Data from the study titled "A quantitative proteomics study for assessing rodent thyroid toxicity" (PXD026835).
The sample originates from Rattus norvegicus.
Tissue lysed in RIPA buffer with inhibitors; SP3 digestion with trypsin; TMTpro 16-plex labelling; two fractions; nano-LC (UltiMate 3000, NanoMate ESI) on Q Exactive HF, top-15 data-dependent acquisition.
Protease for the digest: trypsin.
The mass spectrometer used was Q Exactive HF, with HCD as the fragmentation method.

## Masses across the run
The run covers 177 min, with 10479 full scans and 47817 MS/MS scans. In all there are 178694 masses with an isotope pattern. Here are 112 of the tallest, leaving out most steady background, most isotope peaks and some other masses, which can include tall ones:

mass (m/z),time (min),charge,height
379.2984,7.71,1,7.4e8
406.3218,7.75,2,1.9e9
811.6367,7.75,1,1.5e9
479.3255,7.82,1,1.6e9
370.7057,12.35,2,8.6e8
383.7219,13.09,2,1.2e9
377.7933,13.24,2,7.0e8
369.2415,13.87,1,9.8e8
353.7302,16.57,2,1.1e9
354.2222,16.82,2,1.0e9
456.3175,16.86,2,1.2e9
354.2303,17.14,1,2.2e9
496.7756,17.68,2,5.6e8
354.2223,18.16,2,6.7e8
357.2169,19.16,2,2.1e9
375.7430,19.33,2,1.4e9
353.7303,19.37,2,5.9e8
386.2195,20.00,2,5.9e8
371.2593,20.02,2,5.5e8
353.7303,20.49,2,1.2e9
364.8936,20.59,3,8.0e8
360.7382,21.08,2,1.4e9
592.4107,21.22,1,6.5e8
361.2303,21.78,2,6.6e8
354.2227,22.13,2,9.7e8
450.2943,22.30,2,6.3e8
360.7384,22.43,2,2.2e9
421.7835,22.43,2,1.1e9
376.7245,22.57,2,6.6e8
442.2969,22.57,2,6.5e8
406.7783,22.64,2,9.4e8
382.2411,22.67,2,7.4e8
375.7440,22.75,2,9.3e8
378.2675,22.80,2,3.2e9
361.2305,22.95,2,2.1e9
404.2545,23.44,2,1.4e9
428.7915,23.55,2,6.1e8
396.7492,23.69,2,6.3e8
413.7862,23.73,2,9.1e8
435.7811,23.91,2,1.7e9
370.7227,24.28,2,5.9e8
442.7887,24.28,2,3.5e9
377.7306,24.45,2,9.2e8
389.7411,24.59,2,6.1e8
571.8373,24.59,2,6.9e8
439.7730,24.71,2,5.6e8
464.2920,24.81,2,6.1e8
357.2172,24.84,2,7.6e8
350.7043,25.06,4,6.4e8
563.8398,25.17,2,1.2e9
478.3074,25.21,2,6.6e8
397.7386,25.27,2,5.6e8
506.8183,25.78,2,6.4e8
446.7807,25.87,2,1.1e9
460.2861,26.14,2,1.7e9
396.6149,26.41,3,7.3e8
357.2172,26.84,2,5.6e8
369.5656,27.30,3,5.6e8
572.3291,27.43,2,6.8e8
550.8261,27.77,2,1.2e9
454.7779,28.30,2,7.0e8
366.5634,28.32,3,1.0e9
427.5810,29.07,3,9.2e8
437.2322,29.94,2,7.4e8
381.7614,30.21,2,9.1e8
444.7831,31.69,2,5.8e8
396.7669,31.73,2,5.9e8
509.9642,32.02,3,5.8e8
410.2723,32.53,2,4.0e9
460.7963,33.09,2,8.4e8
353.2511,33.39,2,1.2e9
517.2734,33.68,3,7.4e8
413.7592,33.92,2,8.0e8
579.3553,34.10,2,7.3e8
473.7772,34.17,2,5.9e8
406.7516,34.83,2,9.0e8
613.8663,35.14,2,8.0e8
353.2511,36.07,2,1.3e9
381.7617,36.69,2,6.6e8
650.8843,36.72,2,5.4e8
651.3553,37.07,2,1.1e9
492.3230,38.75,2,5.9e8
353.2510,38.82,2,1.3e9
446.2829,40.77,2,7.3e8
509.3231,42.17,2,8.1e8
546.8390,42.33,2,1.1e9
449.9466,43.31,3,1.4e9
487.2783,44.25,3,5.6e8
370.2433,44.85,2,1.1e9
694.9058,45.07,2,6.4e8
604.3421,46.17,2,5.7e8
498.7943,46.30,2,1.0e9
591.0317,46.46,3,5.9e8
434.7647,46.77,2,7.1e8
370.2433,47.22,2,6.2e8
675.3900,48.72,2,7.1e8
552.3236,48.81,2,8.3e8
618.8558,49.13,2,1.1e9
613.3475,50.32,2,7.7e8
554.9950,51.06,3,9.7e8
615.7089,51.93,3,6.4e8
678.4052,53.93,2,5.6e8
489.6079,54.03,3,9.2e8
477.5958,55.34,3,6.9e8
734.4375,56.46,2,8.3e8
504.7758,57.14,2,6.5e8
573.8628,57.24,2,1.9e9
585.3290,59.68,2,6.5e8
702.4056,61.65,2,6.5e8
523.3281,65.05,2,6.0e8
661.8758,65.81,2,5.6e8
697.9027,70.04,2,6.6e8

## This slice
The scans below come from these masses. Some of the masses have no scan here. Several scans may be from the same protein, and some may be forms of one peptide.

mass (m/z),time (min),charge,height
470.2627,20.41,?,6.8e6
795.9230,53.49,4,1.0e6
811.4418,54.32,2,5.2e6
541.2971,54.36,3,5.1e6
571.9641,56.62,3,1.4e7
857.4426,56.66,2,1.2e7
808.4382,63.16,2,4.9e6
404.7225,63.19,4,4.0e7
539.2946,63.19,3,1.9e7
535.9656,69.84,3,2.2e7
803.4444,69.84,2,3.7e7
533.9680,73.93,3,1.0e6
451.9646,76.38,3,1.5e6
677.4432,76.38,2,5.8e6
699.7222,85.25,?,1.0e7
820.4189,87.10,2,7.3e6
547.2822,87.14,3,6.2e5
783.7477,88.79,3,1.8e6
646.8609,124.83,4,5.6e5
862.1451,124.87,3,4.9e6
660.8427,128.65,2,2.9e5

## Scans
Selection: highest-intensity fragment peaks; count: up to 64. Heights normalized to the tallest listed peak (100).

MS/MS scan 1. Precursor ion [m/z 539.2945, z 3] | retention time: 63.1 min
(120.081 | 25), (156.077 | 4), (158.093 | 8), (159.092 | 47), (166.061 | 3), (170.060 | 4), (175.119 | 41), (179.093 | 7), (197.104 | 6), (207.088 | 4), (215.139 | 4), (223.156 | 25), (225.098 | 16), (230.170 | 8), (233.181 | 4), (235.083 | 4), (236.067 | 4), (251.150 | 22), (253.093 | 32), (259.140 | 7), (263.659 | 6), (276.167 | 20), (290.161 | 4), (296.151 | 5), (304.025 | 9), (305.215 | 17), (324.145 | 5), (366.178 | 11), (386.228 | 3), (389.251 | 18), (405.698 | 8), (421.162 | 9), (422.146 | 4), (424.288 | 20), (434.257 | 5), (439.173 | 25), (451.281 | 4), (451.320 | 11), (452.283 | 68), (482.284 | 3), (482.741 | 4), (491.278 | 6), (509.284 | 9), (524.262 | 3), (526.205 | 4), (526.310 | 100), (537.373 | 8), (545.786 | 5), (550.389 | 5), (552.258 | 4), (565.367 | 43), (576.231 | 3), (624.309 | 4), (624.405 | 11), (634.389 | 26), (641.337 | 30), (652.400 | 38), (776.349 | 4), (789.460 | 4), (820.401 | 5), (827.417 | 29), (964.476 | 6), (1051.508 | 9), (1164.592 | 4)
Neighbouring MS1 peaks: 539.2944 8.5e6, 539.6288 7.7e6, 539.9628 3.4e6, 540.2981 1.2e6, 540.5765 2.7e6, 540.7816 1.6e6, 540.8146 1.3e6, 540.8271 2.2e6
What each peak is: y1 (175.12), y2 (276.17), y3 (389.25), y4 (526.31), y4^2+ (263.66), y5 (641.34), y6 (827.42), y7 (964.48), y7^2+ (482.74), y8 (1051.51), y9 (1164.59), b1 (452.28), b2 (565.37), b3 (652.40), b4 (789.46), b6^2+ (545.79), y1-NH3 (158.09), y2-NH3 (259.14), y4-NH3 (509.28), y5-NH3 (624.31), y6-NH3^2+ (405.70), b3-H2O (634.39), b4-H2O^2+ (386.23), a1 (424.29), a2 (537.37), a3 (624.41), int SH-CO (197.10), int SH-H2O (207.09), int IT (215.14), int HI-CO (223.16), int SH (225.10), int HI (251.15), int DH (253.09), int HW-CO (296.15), int HW (324.15), int DHI (366.18), int HWD (439.17), int LSHW (524.26), int SHWD (526.21), int WDHI (552.26), int HWDH (576.23), imm(F) (120.08), imm(W) (159.09), tag ion (305.22)
Match: [TMTpro]-FLSHWDHITR - 99%
From: Enoyl-CoA hydratase, mitochondrial (Echs1, P14604)

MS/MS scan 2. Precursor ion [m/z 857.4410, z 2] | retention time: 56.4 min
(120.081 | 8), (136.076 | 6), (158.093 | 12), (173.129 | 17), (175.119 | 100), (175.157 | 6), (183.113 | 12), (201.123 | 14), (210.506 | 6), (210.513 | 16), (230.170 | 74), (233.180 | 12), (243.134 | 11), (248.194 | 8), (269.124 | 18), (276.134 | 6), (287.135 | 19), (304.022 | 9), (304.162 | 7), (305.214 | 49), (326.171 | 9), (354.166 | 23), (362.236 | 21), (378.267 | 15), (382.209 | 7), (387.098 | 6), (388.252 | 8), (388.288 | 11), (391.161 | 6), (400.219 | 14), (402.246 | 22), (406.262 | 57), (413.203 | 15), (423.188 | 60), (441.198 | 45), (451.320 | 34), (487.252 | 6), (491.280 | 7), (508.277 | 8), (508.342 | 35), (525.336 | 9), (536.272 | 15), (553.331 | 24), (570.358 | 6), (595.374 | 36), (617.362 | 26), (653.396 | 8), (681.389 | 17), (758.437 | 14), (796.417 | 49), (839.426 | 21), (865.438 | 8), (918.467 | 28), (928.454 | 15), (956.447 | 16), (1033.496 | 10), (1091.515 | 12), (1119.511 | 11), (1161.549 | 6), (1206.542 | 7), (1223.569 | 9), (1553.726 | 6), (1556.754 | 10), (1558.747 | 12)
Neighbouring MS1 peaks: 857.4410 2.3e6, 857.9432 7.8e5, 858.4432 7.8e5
What each peak is: y1 (451.32), y2 (508.34), y3 (595.37), y4 (758.44), y5 (918.47), y6 (1033.50), y7 (1161.55), b1 (406.26), b2 (553.33), b3 (681.39), b4 (796.42), b5 (956.45), b6 (1119.51), b7 (1206.54), a1 (378.27), a2 (525.34), a3 (653.40), a5 (928.45), a6 (1091.52), int FQD (391.16), imm(F) (120.08), imm(Y) (136.08), tag ion (305.21)
Match: [TMTpro]-TFQDC[Carbamidomethyl]YSGK[TMTpro] - 99%
From: Enoyl-CoA hydratase, mitochondrial (Echs1, P14604)

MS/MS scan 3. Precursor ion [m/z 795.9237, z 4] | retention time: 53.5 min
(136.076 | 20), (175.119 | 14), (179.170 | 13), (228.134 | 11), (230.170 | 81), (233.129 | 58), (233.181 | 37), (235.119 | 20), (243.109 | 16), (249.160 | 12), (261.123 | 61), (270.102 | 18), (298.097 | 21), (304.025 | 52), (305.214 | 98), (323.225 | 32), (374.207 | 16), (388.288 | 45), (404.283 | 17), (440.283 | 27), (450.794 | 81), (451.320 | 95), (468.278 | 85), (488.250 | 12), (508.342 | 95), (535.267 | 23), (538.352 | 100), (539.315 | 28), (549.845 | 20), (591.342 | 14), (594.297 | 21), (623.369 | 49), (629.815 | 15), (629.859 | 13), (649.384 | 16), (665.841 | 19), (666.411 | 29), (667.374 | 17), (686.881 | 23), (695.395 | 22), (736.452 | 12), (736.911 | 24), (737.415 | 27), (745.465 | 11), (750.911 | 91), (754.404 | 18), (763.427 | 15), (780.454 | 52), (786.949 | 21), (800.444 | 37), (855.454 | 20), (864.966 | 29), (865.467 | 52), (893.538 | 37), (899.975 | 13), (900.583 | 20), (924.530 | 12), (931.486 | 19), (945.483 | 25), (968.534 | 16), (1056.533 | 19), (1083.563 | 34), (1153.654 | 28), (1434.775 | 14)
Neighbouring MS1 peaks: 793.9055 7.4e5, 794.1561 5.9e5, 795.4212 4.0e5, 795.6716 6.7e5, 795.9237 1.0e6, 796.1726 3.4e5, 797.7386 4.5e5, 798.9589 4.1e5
What each peak is: y1 (451.32), y2 (538.35), y3 (666.41), y4 (780.45), y5 (893.54), y7 (1153.65), b1 (468.28), b2 (900.58), b2^2+ (450.79), b4^2+ (549.85), b5^2+ (629.86), b6^2+ (686.88), b7^2+ (750.91), b8^2+ (800.44), b9^2+ (864.97), y3-NH3 (649.38), y4-NH3 (763.43), a1 (440.28), int PYL (374.21), int PYLN (488.25), imm(Y) (136.08), tag ion (305.21), b9^2+ iso1 (865.47)
Match: [TMTpro]-YK[TMTpro]PTC[Carbamidomethyl]NQVEC[Carbamidomethyl]HPYLNQSK[TMTpro] selected as M+2 - 99%
From: Aldo-keto reductase family 1 member C15 (Akr1c15, D3ZF77)

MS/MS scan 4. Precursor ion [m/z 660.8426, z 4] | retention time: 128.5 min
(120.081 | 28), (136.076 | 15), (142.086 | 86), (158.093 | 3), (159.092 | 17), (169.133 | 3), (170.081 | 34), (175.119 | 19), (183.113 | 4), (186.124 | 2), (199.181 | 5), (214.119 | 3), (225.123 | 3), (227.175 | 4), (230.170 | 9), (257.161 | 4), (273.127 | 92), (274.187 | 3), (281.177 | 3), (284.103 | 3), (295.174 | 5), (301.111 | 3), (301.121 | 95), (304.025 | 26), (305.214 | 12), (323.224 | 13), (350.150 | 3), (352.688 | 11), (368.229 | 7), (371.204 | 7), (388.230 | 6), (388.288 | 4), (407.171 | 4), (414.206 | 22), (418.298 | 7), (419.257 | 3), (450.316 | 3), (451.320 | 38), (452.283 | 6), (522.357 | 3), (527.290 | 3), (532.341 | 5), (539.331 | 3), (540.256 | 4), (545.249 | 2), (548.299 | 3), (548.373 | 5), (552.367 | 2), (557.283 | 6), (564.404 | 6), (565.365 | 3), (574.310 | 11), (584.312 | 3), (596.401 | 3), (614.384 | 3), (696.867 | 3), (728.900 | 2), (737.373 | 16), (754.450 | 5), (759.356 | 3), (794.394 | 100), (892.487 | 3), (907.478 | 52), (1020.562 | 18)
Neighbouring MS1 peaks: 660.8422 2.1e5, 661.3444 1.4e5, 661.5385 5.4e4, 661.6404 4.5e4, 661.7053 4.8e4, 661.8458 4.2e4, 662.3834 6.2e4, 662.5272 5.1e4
What each peak is: none made
Match: no peptide assigned

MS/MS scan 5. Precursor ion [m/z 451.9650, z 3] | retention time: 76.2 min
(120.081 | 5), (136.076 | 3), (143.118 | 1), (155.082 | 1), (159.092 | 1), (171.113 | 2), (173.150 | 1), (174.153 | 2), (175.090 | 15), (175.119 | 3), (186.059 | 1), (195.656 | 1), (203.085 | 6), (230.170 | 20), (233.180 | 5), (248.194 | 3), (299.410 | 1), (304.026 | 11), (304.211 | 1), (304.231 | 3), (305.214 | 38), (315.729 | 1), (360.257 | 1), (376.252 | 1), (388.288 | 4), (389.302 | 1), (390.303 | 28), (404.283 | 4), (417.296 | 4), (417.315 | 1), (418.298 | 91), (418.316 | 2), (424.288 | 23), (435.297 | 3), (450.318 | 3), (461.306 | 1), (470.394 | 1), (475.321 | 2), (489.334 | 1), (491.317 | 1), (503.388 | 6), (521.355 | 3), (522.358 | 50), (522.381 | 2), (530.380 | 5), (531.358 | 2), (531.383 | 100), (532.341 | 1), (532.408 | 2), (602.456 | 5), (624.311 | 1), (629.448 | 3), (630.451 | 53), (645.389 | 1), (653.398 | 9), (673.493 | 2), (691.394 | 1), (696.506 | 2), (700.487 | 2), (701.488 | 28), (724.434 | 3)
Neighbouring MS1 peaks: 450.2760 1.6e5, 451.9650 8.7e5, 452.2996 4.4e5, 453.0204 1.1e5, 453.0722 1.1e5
What each peak is: y2 (522.36), y3 (653.40), y4 (724.43), b1 (418.30), b2 (531.38), b3 (630.45), b4 (701.49), a1 (390.30), a2 (503.39), a3 (602.46), a4 (673.49), int VA-CO (143.12), int VA (171.11), int AM-CO (175.09), int AM (203.09), tag ion (305.21)
Match: [TMTpro]-IIVAMAK[TMTpro] - 95%
From: Enoyl-CoA hydratase, mitochondrial (Echs1, P14604)

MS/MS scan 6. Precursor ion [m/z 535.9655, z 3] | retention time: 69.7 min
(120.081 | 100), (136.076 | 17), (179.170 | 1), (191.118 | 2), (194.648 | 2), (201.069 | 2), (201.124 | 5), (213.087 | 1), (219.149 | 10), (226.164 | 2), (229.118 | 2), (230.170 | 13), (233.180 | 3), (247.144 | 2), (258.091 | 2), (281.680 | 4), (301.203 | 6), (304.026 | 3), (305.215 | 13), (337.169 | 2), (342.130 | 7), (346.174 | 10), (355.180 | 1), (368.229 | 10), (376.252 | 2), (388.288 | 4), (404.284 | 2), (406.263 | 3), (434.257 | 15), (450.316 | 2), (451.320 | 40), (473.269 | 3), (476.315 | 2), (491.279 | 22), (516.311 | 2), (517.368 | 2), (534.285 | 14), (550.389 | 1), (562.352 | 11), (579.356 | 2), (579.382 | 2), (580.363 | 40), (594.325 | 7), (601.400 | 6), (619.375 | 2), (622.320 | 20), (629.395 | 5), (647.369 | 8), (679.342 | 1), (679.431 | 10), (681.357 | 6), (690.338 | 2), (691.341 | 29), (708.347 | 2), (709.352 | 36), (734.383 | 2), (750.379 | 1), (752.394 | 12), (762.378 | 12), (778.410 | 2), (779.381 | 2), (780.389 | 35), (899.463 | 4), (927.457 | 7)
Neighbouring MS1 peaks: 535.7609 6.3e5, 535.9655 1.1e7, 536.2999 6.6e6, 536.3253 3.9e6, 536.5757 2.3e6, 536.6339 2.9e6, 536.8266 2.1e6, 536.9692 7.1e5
What each peak is: y1 (451.32), y1^2+ (226.16), y2 (580.36), y3 (679.43), b1 (434.26), b2 (491.28), b3 (622.32), b4 (709.35), b5 (780.39), b6 (927.46), y2-H2O (562.35), y2-H2O^2+ (281.68), b2-H2O (473.27), b4-H2O (691.34), b5-H2O (762.38), a1 (406.26), a3 (594.33), a4 (681.36), a5 (752.39), a6 (899.46), int VE-CO (201.12), int FV-CO (219.15), int VE (229.12), int FV (247.14), imm(F) (120.08), tag ion (305.22)
Match: [TMTpro]-EGMSAFVEK[TMTpro] - 99%
From: Enoyl-CoA hydratase, mitochondrial (Echs1, P14604)

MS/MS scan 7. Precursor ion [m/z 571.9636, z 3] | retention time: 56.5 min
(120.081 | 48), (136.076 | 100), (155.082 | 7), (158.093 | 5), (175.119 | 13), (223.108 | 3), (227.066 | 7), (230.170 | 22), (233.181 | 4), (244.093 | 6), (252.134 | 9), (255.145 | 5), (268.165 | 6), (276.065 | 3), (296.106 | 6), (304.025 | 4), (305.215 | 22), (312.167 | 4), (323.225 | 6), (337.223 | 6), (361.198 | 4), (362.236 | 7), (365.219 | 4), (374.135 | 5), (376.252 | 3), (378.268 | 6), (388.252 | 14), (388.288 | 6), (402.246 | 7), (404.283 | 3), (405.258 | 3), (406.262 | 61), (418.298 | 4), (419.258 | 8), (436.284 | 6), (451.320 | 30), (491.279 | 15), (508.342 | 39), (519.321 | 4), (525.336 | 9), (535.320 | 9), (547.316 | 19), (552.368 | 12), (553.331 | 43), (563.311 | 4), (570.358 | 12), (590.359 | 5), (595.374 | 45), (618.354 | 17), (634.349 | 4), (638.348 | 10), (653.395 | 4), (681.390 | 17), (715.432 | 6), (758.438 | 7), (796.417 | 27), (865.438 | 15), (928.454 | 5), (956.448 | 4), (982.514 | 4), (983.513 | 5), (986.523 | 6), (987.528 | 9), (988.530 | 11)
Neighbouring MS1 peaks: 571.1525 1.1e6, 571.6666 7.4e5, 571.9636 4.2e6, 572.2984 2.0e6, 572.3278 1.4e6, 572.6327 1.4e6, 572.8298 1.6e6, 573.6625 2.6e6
Same neutral mass as scan 2, in a different charge state and at about the same time. Recurring here: that scan's b2, b3, b4, b5, y1, y2, y3 and y4.
What each peak is: y1 (451.32), y2 (508.34), y3 (595.37), y4 (758.44), b1 (406.26), b2 (553.33), b3 (681.39), b4 (796.42), b5 (956.45), b2-H2O (535.32), a1 (378.27), a2 (525.34), a3 (653.40), a5 (928.45), int QD (244.09), int DC[Carbamidomethyl] (276.07), imm(F) (120.08), imm(Y) (136.08), tag ion (305.22)
Match: [TMTpro]-TFQDC[Carbamidomethyl]YSGK[TMTpro] - 99%
From: Enoyl-CoA hydratase, mitochondrial (Echs1, P14604)

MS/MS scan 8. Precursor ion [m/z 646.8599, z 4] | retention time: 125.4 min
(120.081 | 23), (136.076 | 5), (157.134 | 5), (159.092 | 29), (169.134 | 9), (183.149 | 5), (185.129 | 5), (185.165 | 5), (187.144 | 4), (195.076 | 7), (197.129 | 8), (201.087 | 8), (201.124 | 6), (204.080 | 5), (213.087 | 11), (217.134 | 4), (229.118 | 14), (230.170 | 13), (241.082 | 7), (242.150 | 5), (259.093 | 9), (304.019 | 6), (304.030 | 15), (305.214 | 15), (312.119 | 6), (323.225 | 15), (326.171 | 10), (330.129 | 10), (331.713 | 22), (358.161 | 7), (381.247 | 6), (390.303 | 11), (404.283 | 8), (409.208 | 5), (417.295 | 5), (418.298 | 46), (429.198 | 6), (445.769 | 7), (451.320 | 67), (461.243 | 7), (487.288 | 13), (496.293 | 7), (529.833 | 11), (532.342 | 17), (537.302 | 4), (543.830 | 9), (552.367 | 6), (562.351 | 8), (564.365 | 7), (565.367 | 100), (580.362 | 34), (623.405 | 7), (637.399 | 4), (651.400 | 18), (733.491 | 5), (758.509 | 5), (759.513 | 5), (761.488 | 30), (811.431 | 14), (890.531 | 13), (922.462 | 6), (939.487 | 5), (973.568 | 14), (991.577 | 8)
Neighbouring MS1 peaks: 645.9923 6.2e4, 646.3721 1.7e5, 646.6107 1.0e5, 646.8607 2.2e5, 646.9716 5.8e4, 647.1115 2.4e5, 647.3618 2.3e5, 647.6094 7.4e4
What each peak is: y1 (451.32), y2 (580.36), y3 (651.40), y4 (811.43), y5 (939.49), b1 (418.30), b2 (565.37), b4 (761.49), b5 (890.53), b6 (991.58), y2-H2O (562.35), y5-NH3 (922.46), y5-H2O^2+ (461.24), b6-H2O (973.57), a1 (390.30), a4 (733.49), int AI-CO (157.13), int PV-CO (169.13), int AI (185.13), int PV (197.13), int EA (201.09), int VE-CO (201.12), int VE (229.12), int EE-H2O (241.08), int IQ (242.15), int EE (259.09), int EEA-H2O (312.12), int PVE (326.17), int EEA (330.13), int VEE (358.16), int VEEA (429.20), imm(F) (120.08), tag ion (305.21)
Match: [TMTpro]-IFPVETLVEEAIQC[Carbamidomethyl]AEK[TMTpro] - 99%
From: Enoyl-CoA hydratase, mitochondrial (Echs1, P14604)

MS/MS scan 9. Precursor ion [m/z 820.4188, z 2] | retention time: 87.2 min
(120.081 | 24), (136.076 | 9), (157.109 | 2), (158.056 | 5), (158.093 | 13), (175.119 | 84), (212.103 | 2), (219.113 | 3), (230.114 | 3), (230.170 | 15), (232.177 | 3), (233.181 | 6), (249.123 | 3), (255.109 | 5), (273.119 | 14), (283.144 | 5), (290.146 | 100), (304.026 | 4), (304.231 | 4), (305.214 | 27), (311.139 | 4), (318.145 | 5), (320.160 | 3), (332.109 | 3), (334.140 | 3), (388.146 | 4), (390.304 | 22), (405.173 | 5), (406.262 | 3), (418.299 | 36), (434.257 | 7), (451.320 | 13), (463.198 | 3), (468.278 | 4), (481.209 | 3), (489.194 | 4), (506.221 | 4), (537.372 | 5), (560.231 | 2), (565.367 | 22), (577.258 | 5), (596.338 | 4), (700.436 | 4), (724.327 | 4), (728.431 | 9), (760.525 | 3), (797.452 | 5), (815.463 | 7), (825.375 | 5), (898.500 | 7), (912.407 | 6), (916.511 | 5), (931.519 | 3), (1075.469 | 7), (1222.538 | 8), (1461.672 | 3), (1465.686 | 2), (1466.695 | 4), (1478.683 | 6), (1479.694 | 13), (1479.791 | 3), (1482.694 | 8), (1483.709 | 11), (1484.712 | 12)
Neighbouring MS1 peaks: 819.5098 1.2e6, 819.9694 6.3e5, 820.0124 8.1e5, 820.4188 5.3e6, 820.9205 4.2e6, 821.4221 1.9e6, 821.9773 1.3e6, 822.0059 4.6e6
What each peak is: y1 (175.12), y2 (290.15), y3 (405.17), y4 (506.22), y5 (577.26), y6 (724.33), y7 (825.38), y8 (912.41), y9 (1075.47), y10 (1222.54), b1 (418.30), b2 (565.37), b3 (728.43), b4 (815.46), b5 (916.51), y1-H2O (157.11), y1-NH3 (158.09), y2-NH3 (273.12), y3-NH3 (388.15), y4-NH3 (489.19), y5-NH3 (560.23), b4-H2O (797.45), b5-H2O (898.50), a1 (390.30), a2 (537.37), a3 (700.44), int FA (219.11), int TF (249.12), int FY-CO (283.14), int FY (311.14), int TFA (320.16), int TDD (332.11), imm(F) (120.08), imm(Y) (136.08), tag ion (305.21)
Match: [TMTpro]-LFYSTFATDDR - 99%
From: Enoyl-CoA hydratase, mitochondrial (Echs1, P14604)

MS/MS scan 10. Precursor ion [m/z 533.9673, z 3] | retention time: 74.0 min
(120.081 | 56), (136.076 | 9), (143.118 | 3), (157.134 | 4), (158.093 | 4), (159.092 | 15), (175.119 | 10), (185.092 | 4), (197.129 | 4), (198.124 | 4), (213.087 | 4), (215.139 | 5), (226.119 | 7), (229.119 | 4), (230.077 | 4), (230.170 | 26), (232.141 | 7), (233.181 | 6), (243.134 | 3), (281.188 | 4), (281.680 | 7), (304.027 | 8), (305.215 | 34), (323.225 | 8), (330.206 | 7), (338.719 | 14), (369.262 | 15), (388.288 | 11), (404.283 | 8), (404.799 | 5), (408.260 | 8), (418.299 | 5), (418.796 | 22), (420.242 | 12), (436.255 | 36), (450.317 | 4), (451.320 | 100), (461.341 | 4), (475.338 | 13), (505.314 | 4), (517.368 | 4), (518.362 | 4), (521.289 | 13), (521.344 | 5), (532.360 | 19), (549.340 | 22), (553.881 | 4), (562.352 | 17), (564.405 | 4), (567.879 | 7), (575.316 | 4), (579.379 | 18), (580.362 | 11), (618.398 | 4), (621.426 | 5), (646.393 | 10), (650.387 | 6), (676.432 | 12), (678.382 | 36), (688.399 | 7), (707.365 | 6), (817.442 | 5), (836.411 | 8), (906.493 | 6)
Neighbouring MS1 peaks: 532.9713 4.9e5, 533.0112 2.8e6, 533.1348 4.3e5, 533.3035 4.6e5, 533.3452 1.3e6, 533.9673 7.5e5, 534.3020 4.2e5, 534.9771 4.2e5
What each peak is: y1 (451.32), y2 (580.36), b1 (420.24), b2 (521.29), b3 (707.37), b4 (836.41), y2-H2O (562.35), y2-H2O^2+ (281.68), imm(W) (159.09), tag ion (305.22)
Match: [TMTpro]-DTWEALEK[TMTpro] - 98%
From: Aldo-keto reductase family 1 member C15 (Akr1c15, D3ZF77)

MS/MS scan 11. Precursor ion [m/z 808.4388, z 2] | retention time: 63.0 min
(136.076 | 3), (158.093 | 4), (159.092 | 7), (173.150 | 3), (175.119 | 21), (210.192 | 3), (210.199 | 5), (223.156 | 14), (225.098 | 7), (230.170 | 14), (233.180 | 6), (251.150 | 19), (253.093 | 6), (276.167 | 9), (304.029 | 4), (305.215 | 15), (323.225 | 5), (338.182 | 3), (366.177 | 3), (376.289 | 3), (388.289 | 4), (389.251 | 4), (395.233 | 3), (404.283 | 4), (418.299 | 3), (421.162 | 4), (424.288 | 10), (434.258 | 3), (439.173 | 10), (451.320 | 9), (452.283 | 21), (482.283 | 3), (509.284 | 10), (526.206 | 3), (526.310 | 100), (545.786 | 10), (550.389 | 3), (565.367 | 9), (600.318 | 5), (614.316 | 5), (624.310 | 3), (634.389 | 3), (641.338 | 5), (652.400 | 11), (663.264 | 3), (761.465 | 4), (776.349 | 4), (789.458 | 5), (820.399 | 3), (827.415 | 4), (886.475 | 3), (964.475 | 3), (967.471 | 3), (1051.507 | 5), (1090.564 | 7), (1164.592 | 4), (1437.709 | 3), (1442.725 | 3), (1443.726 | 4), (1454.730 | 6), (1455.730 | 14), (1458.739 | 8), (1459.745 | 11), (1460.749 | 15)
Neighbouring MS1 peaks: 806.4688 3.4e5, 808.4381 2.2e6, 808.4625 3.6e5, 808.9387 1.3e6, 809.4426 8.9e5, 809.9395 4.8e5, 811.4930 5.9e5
Same neutral mass as scan 1, at another charge and at about the same time. Recurring here: scan 1's y2, y3, y4, y5, y6, y7, y8 and y9.
What each peak is: y1 (175.12), y2 (276.17), y3 (389.25), y4 (526.31), y5 (641.34), y6 (827.42), y7 (964.48), y8 (1051.51), y9 (1164.59), b1 (452.28), b2 (565.37), b3 (652.40), b4 (789.46), b6 (1090.56), b6^2+ (545.79), b7^2+ (614.32), y1-NH3 (158.09), y4-NH3 (509.28), y5-NH3 (624.31), b3-H2O (634.39), a1 (424.29), a4 (761.47), int HI-CO (223.16), int SH (225.10), int HI (251.15), int DH (253.09), int LSH (338.18), int DHI (366.18), int HWD (439.17), int SHWD (526.21), imm(W) (159.09), tag ion (305.22)
Match: [TMTpro]-FLSHWDHITR - 99%
From: Enoyl-CoA hydratase, mitochondrial (Echs1, P14604)

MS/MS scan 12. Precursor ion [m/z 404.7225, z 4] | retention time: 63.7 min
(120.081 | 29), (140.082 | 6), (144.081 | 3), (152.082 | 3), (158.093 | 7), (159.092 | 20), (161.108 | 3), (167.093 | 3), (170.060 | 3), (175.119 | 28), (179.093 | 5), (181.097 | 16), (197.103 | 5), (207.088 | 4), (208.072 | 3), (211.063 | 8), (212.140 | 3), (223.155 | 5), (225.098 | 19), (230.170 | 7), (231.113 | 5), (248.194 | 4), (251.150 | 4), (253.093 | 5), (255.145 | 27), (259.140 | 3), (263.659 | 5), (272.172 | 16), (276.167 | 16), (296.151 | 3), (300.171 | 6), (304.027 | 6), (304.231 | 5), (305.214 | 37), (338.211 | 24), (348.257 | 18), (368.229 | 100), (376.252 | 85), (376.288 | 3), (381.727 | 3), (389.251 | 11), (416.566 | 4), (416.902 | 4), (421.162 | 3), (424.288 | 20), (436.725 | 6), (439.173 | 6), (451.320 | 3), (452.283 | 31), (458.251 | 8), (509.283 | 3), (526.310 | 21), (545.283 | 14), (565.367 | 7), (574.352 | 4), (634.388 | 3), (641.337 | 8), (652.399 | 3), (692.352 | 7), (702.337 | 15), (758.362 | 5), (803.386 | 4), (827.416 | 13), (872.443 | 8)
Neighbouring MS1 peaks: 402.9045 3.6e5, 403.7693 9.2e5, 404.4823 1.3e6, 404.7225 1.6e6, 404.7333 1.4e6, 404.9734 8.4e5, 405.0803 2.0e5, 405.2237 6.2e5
The same neutral mass as scan 1, in a different charge state. Recurring here: scan 1's b3, y1, y2, y3, y4, y4^2+, y5 and y6.
What each peak is: y1 (175.12), y2 (276.17), y3 (389.25), y4 (526.31), y4^2+ (263.66), y5 (641.34), y6 (827.42), b1 (452.28), b2 (565.37), b3 (652.40), y1-NH3 (158.09), y2-NH3 (259.14), y4-NH3 (509.28), y4-NH3^2+ (255.15), b3-H2O (634.39), a1 (424.29), int HWD (439.17), imm(F) (120.08), imm(W) (159.09), tag ion (305.21)
Match: [TMTpro]-FLSHWDHITR - 99%
From: Enoyl-CoA hydratase, mitochondrial (Echs1, P14604)

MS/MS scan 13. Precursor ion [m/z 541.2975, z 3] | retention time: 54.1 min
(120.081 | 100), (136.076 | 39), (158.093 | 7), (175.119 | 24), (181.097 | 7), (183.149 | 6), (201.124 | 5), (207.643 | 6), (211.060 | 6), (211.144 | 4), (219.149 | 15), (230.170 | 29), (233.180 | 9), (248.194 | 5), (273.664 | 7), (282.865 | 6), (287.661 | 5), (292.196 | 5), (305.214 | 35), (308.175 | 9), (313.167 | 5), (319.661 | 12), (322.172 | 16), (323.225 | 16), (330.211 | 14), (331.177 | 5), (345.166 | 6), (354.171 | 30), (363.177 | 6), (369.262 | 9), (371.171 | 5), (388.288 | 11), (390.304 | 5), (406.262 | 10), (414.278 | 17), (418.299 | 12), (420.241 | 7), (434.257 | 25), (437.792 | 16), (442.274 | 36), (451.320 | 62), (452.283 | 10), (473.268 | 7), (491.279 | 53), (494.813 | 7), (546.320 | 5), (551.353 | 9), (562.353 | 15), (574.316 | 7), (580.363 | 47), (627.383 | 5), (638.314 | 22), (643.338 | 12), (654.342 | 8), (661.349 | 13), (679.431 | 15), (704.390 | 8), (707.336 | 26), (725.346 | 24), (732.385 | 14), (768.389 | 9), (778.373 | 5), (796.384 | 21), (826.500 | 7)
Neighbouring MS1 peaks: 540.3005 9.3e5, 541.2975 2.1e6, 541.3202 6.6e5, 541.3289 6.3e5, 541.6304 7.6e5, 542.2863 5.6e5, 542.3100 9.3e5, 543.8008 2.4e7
Relative to scan 6, this peptide measures about 16.00 Da heavier. Recurring here: that scan's b1, b2, y1, y2 and y3. Moved by the same mass: scan 6's b3 to 638.31, b4 to 725.35, b5 to 796.38.
What each peak is: y1 (451.32), y2 (580.36), y3 (679.43), y4 (826.50), b1 (434.26), b2 (491.28), b3 (638.31), b4 (725.35), b5 (796.38), y2-H2O (562.35), b2-H2O (473.27), b3-CH4SO (574.32), b4-CH4SO (661.35), b4-H2O (707.34), b5-CH4SO (732.39), b5-H2O (778.37), a1 (406.26), a5 (768.39), imm(F) (120.08), tag ion (305.21)
Match: [TMTpro]-EGM[Oxidation]SAFVEK[TMTpro] - 99%
From: Enoyl-CoA hydratase, mitochondrial (Echs1, P14604)

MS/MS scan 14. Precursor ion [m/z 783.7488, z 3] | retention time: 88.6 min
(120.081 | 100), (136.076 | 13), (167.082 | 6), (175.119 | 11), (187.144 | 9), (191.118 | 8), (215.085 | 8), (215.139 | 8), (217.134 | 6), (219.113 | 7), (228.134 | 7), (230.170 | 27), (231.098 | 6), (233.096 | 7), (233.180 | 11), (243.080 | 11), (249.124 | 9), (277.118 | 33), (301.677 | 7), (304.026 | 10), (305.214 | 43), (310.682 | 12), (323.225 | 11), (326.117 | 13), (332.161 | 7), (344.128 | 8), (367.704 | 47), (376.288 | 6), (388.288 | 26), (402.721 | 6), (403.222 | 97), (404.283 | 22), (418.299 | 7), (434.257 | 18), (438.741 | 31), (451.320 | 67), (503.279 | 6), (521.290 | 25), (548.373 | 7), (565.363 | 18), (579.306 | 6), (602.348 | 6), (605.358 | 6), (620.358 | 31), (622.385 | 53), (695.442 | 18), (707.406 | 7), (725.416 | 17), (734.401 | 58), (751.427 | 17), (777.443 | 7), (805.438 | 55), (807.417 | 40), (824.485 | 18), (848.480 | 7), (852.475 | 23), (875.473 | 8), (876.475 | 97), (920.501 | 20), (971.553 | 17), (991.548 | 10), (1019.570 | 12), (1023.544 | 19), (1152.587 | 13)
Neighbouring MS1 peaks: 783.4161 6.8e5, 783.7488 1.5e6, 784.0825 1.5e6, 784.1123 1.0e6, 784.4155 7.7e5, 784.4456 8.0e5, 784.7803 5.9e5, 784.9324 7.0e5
What each peak is: y1 (451.32), y2 (565.36), y3 (622.39), y4 (751.43), y5 (852.48), b1 (434.26), b2 (521.29), b3 (620.36), b4 (734.40), b5 (805.44), b6 (876.48), b7 (1023.54), b8 (1152.59), y3-NH3 (605.36), y4-NH3^2+ (367.70), b2-H2O (503.28), b3-H2O (602.35), a5 (777.44), a6 (848.48), int TL-CO (187.14), int AF-CO (191.12), int MT-H2O (215.09), int TL (215.14), int AF (219.11), int TE (231.10), int MT (233.10), int FE-CO (249.12), int FE (277.12), imm(F) (120.08), tag ion (305.21)
Match: [TMTpro]-ESVNAAFEMTLTEGNK[TMTpro] - 99%
From: Enoyl-CoA hydratase, mitochondrial (Echs1, P14604)

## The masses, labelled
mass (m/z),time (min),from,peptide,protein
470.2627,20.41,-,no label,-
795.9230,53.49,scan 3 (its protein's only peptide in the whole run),[TMTpro]-YK[TMTpro]PTC[Carbamidomethyl]NQVEC[Carbamidomethyl]HPYLNQSK[TMTpro] selected as M+2,Akr1c15 (rests on one peptide)
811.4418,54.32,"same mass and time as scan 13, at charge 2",[TMTpro]-EGM[Oxidation]SAFVEK[TMTpro],Echs1
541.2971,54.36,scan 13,[TMTpro]-EGM[Oxidation]SAFVEK[TMTpro],Echs1
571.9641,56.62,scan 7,[TMTpro]-TFQDC[Carbamidomethyl]YSGK[TMTpro],Echs1
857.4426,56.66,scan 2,[TMTpro]-TFQDC[Carbamidomethyl]YSGK[TMTpro],Echs1
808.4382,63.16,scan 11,[TMTpro]-FLSHWDHITR,Echs1
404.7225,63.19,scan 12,[TMTpro]-FLSHWDHITR,Echs1
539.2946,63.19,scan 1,[TMTpro]-FLSHWDHITR,Echs1
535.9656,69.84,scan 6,[TMTpro]-EGMSAFVEK[TMTpro],Echs1
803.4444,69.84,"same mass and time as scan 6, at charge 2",[TMTpro]-EGMSAFVEK[TMTpro],Echs1
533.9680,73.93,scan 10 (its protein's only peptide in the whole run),[TMTpro]-DTWEALEK[TMTpro],Akr1c15 (rests on one peptide)
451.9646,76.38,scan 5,[TMTpro]-IIVAMAK[TMTpro],Echs1
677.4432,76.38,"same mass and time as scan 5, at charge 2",[TMTpro]-IIVAMAK[TMTpro],Echs1
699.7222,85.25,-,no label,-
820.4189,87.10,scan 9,[TMTpro]-LFYSTFATDDR,Echs1
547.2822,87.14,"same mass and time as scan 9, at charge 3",[TMTpro]-LFYSTFATDDR,Echs1
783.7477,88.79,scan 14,[TMTpro]-ESVNAAFEMTLTEGNK[TMTpro],Echs1
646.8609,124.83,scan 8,[TMTpro]-IFPVETLVEEAIQC[Carbamidomethyl]AEK[TMTpro],Echs1
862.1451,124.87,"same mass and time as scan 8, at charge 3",[TMTpro]-IFPVETLVEEAIQC[Carbamidomethyl]AEK[TMTpro],Echs1
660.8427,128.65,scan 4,no label,-

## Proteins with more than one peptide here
- Scans 1, 2, 5, 6, 7, 8, 9, 11, 12, 13 and 14: 7 peptides of Enoyl-CoA hydratase, mitochondrial (Echs1, P14604). These scans cover residues 107-125, 212-228, 235-257, 262-272 and 274-282 of its 290 residues.
- Scans 3 and 10: 2 peptides of Aldo-keto reductase family 1 member C15 (Akr1c15, D3ZF77). These scans cover residues 147-154 and 185-202 of its 324 residues.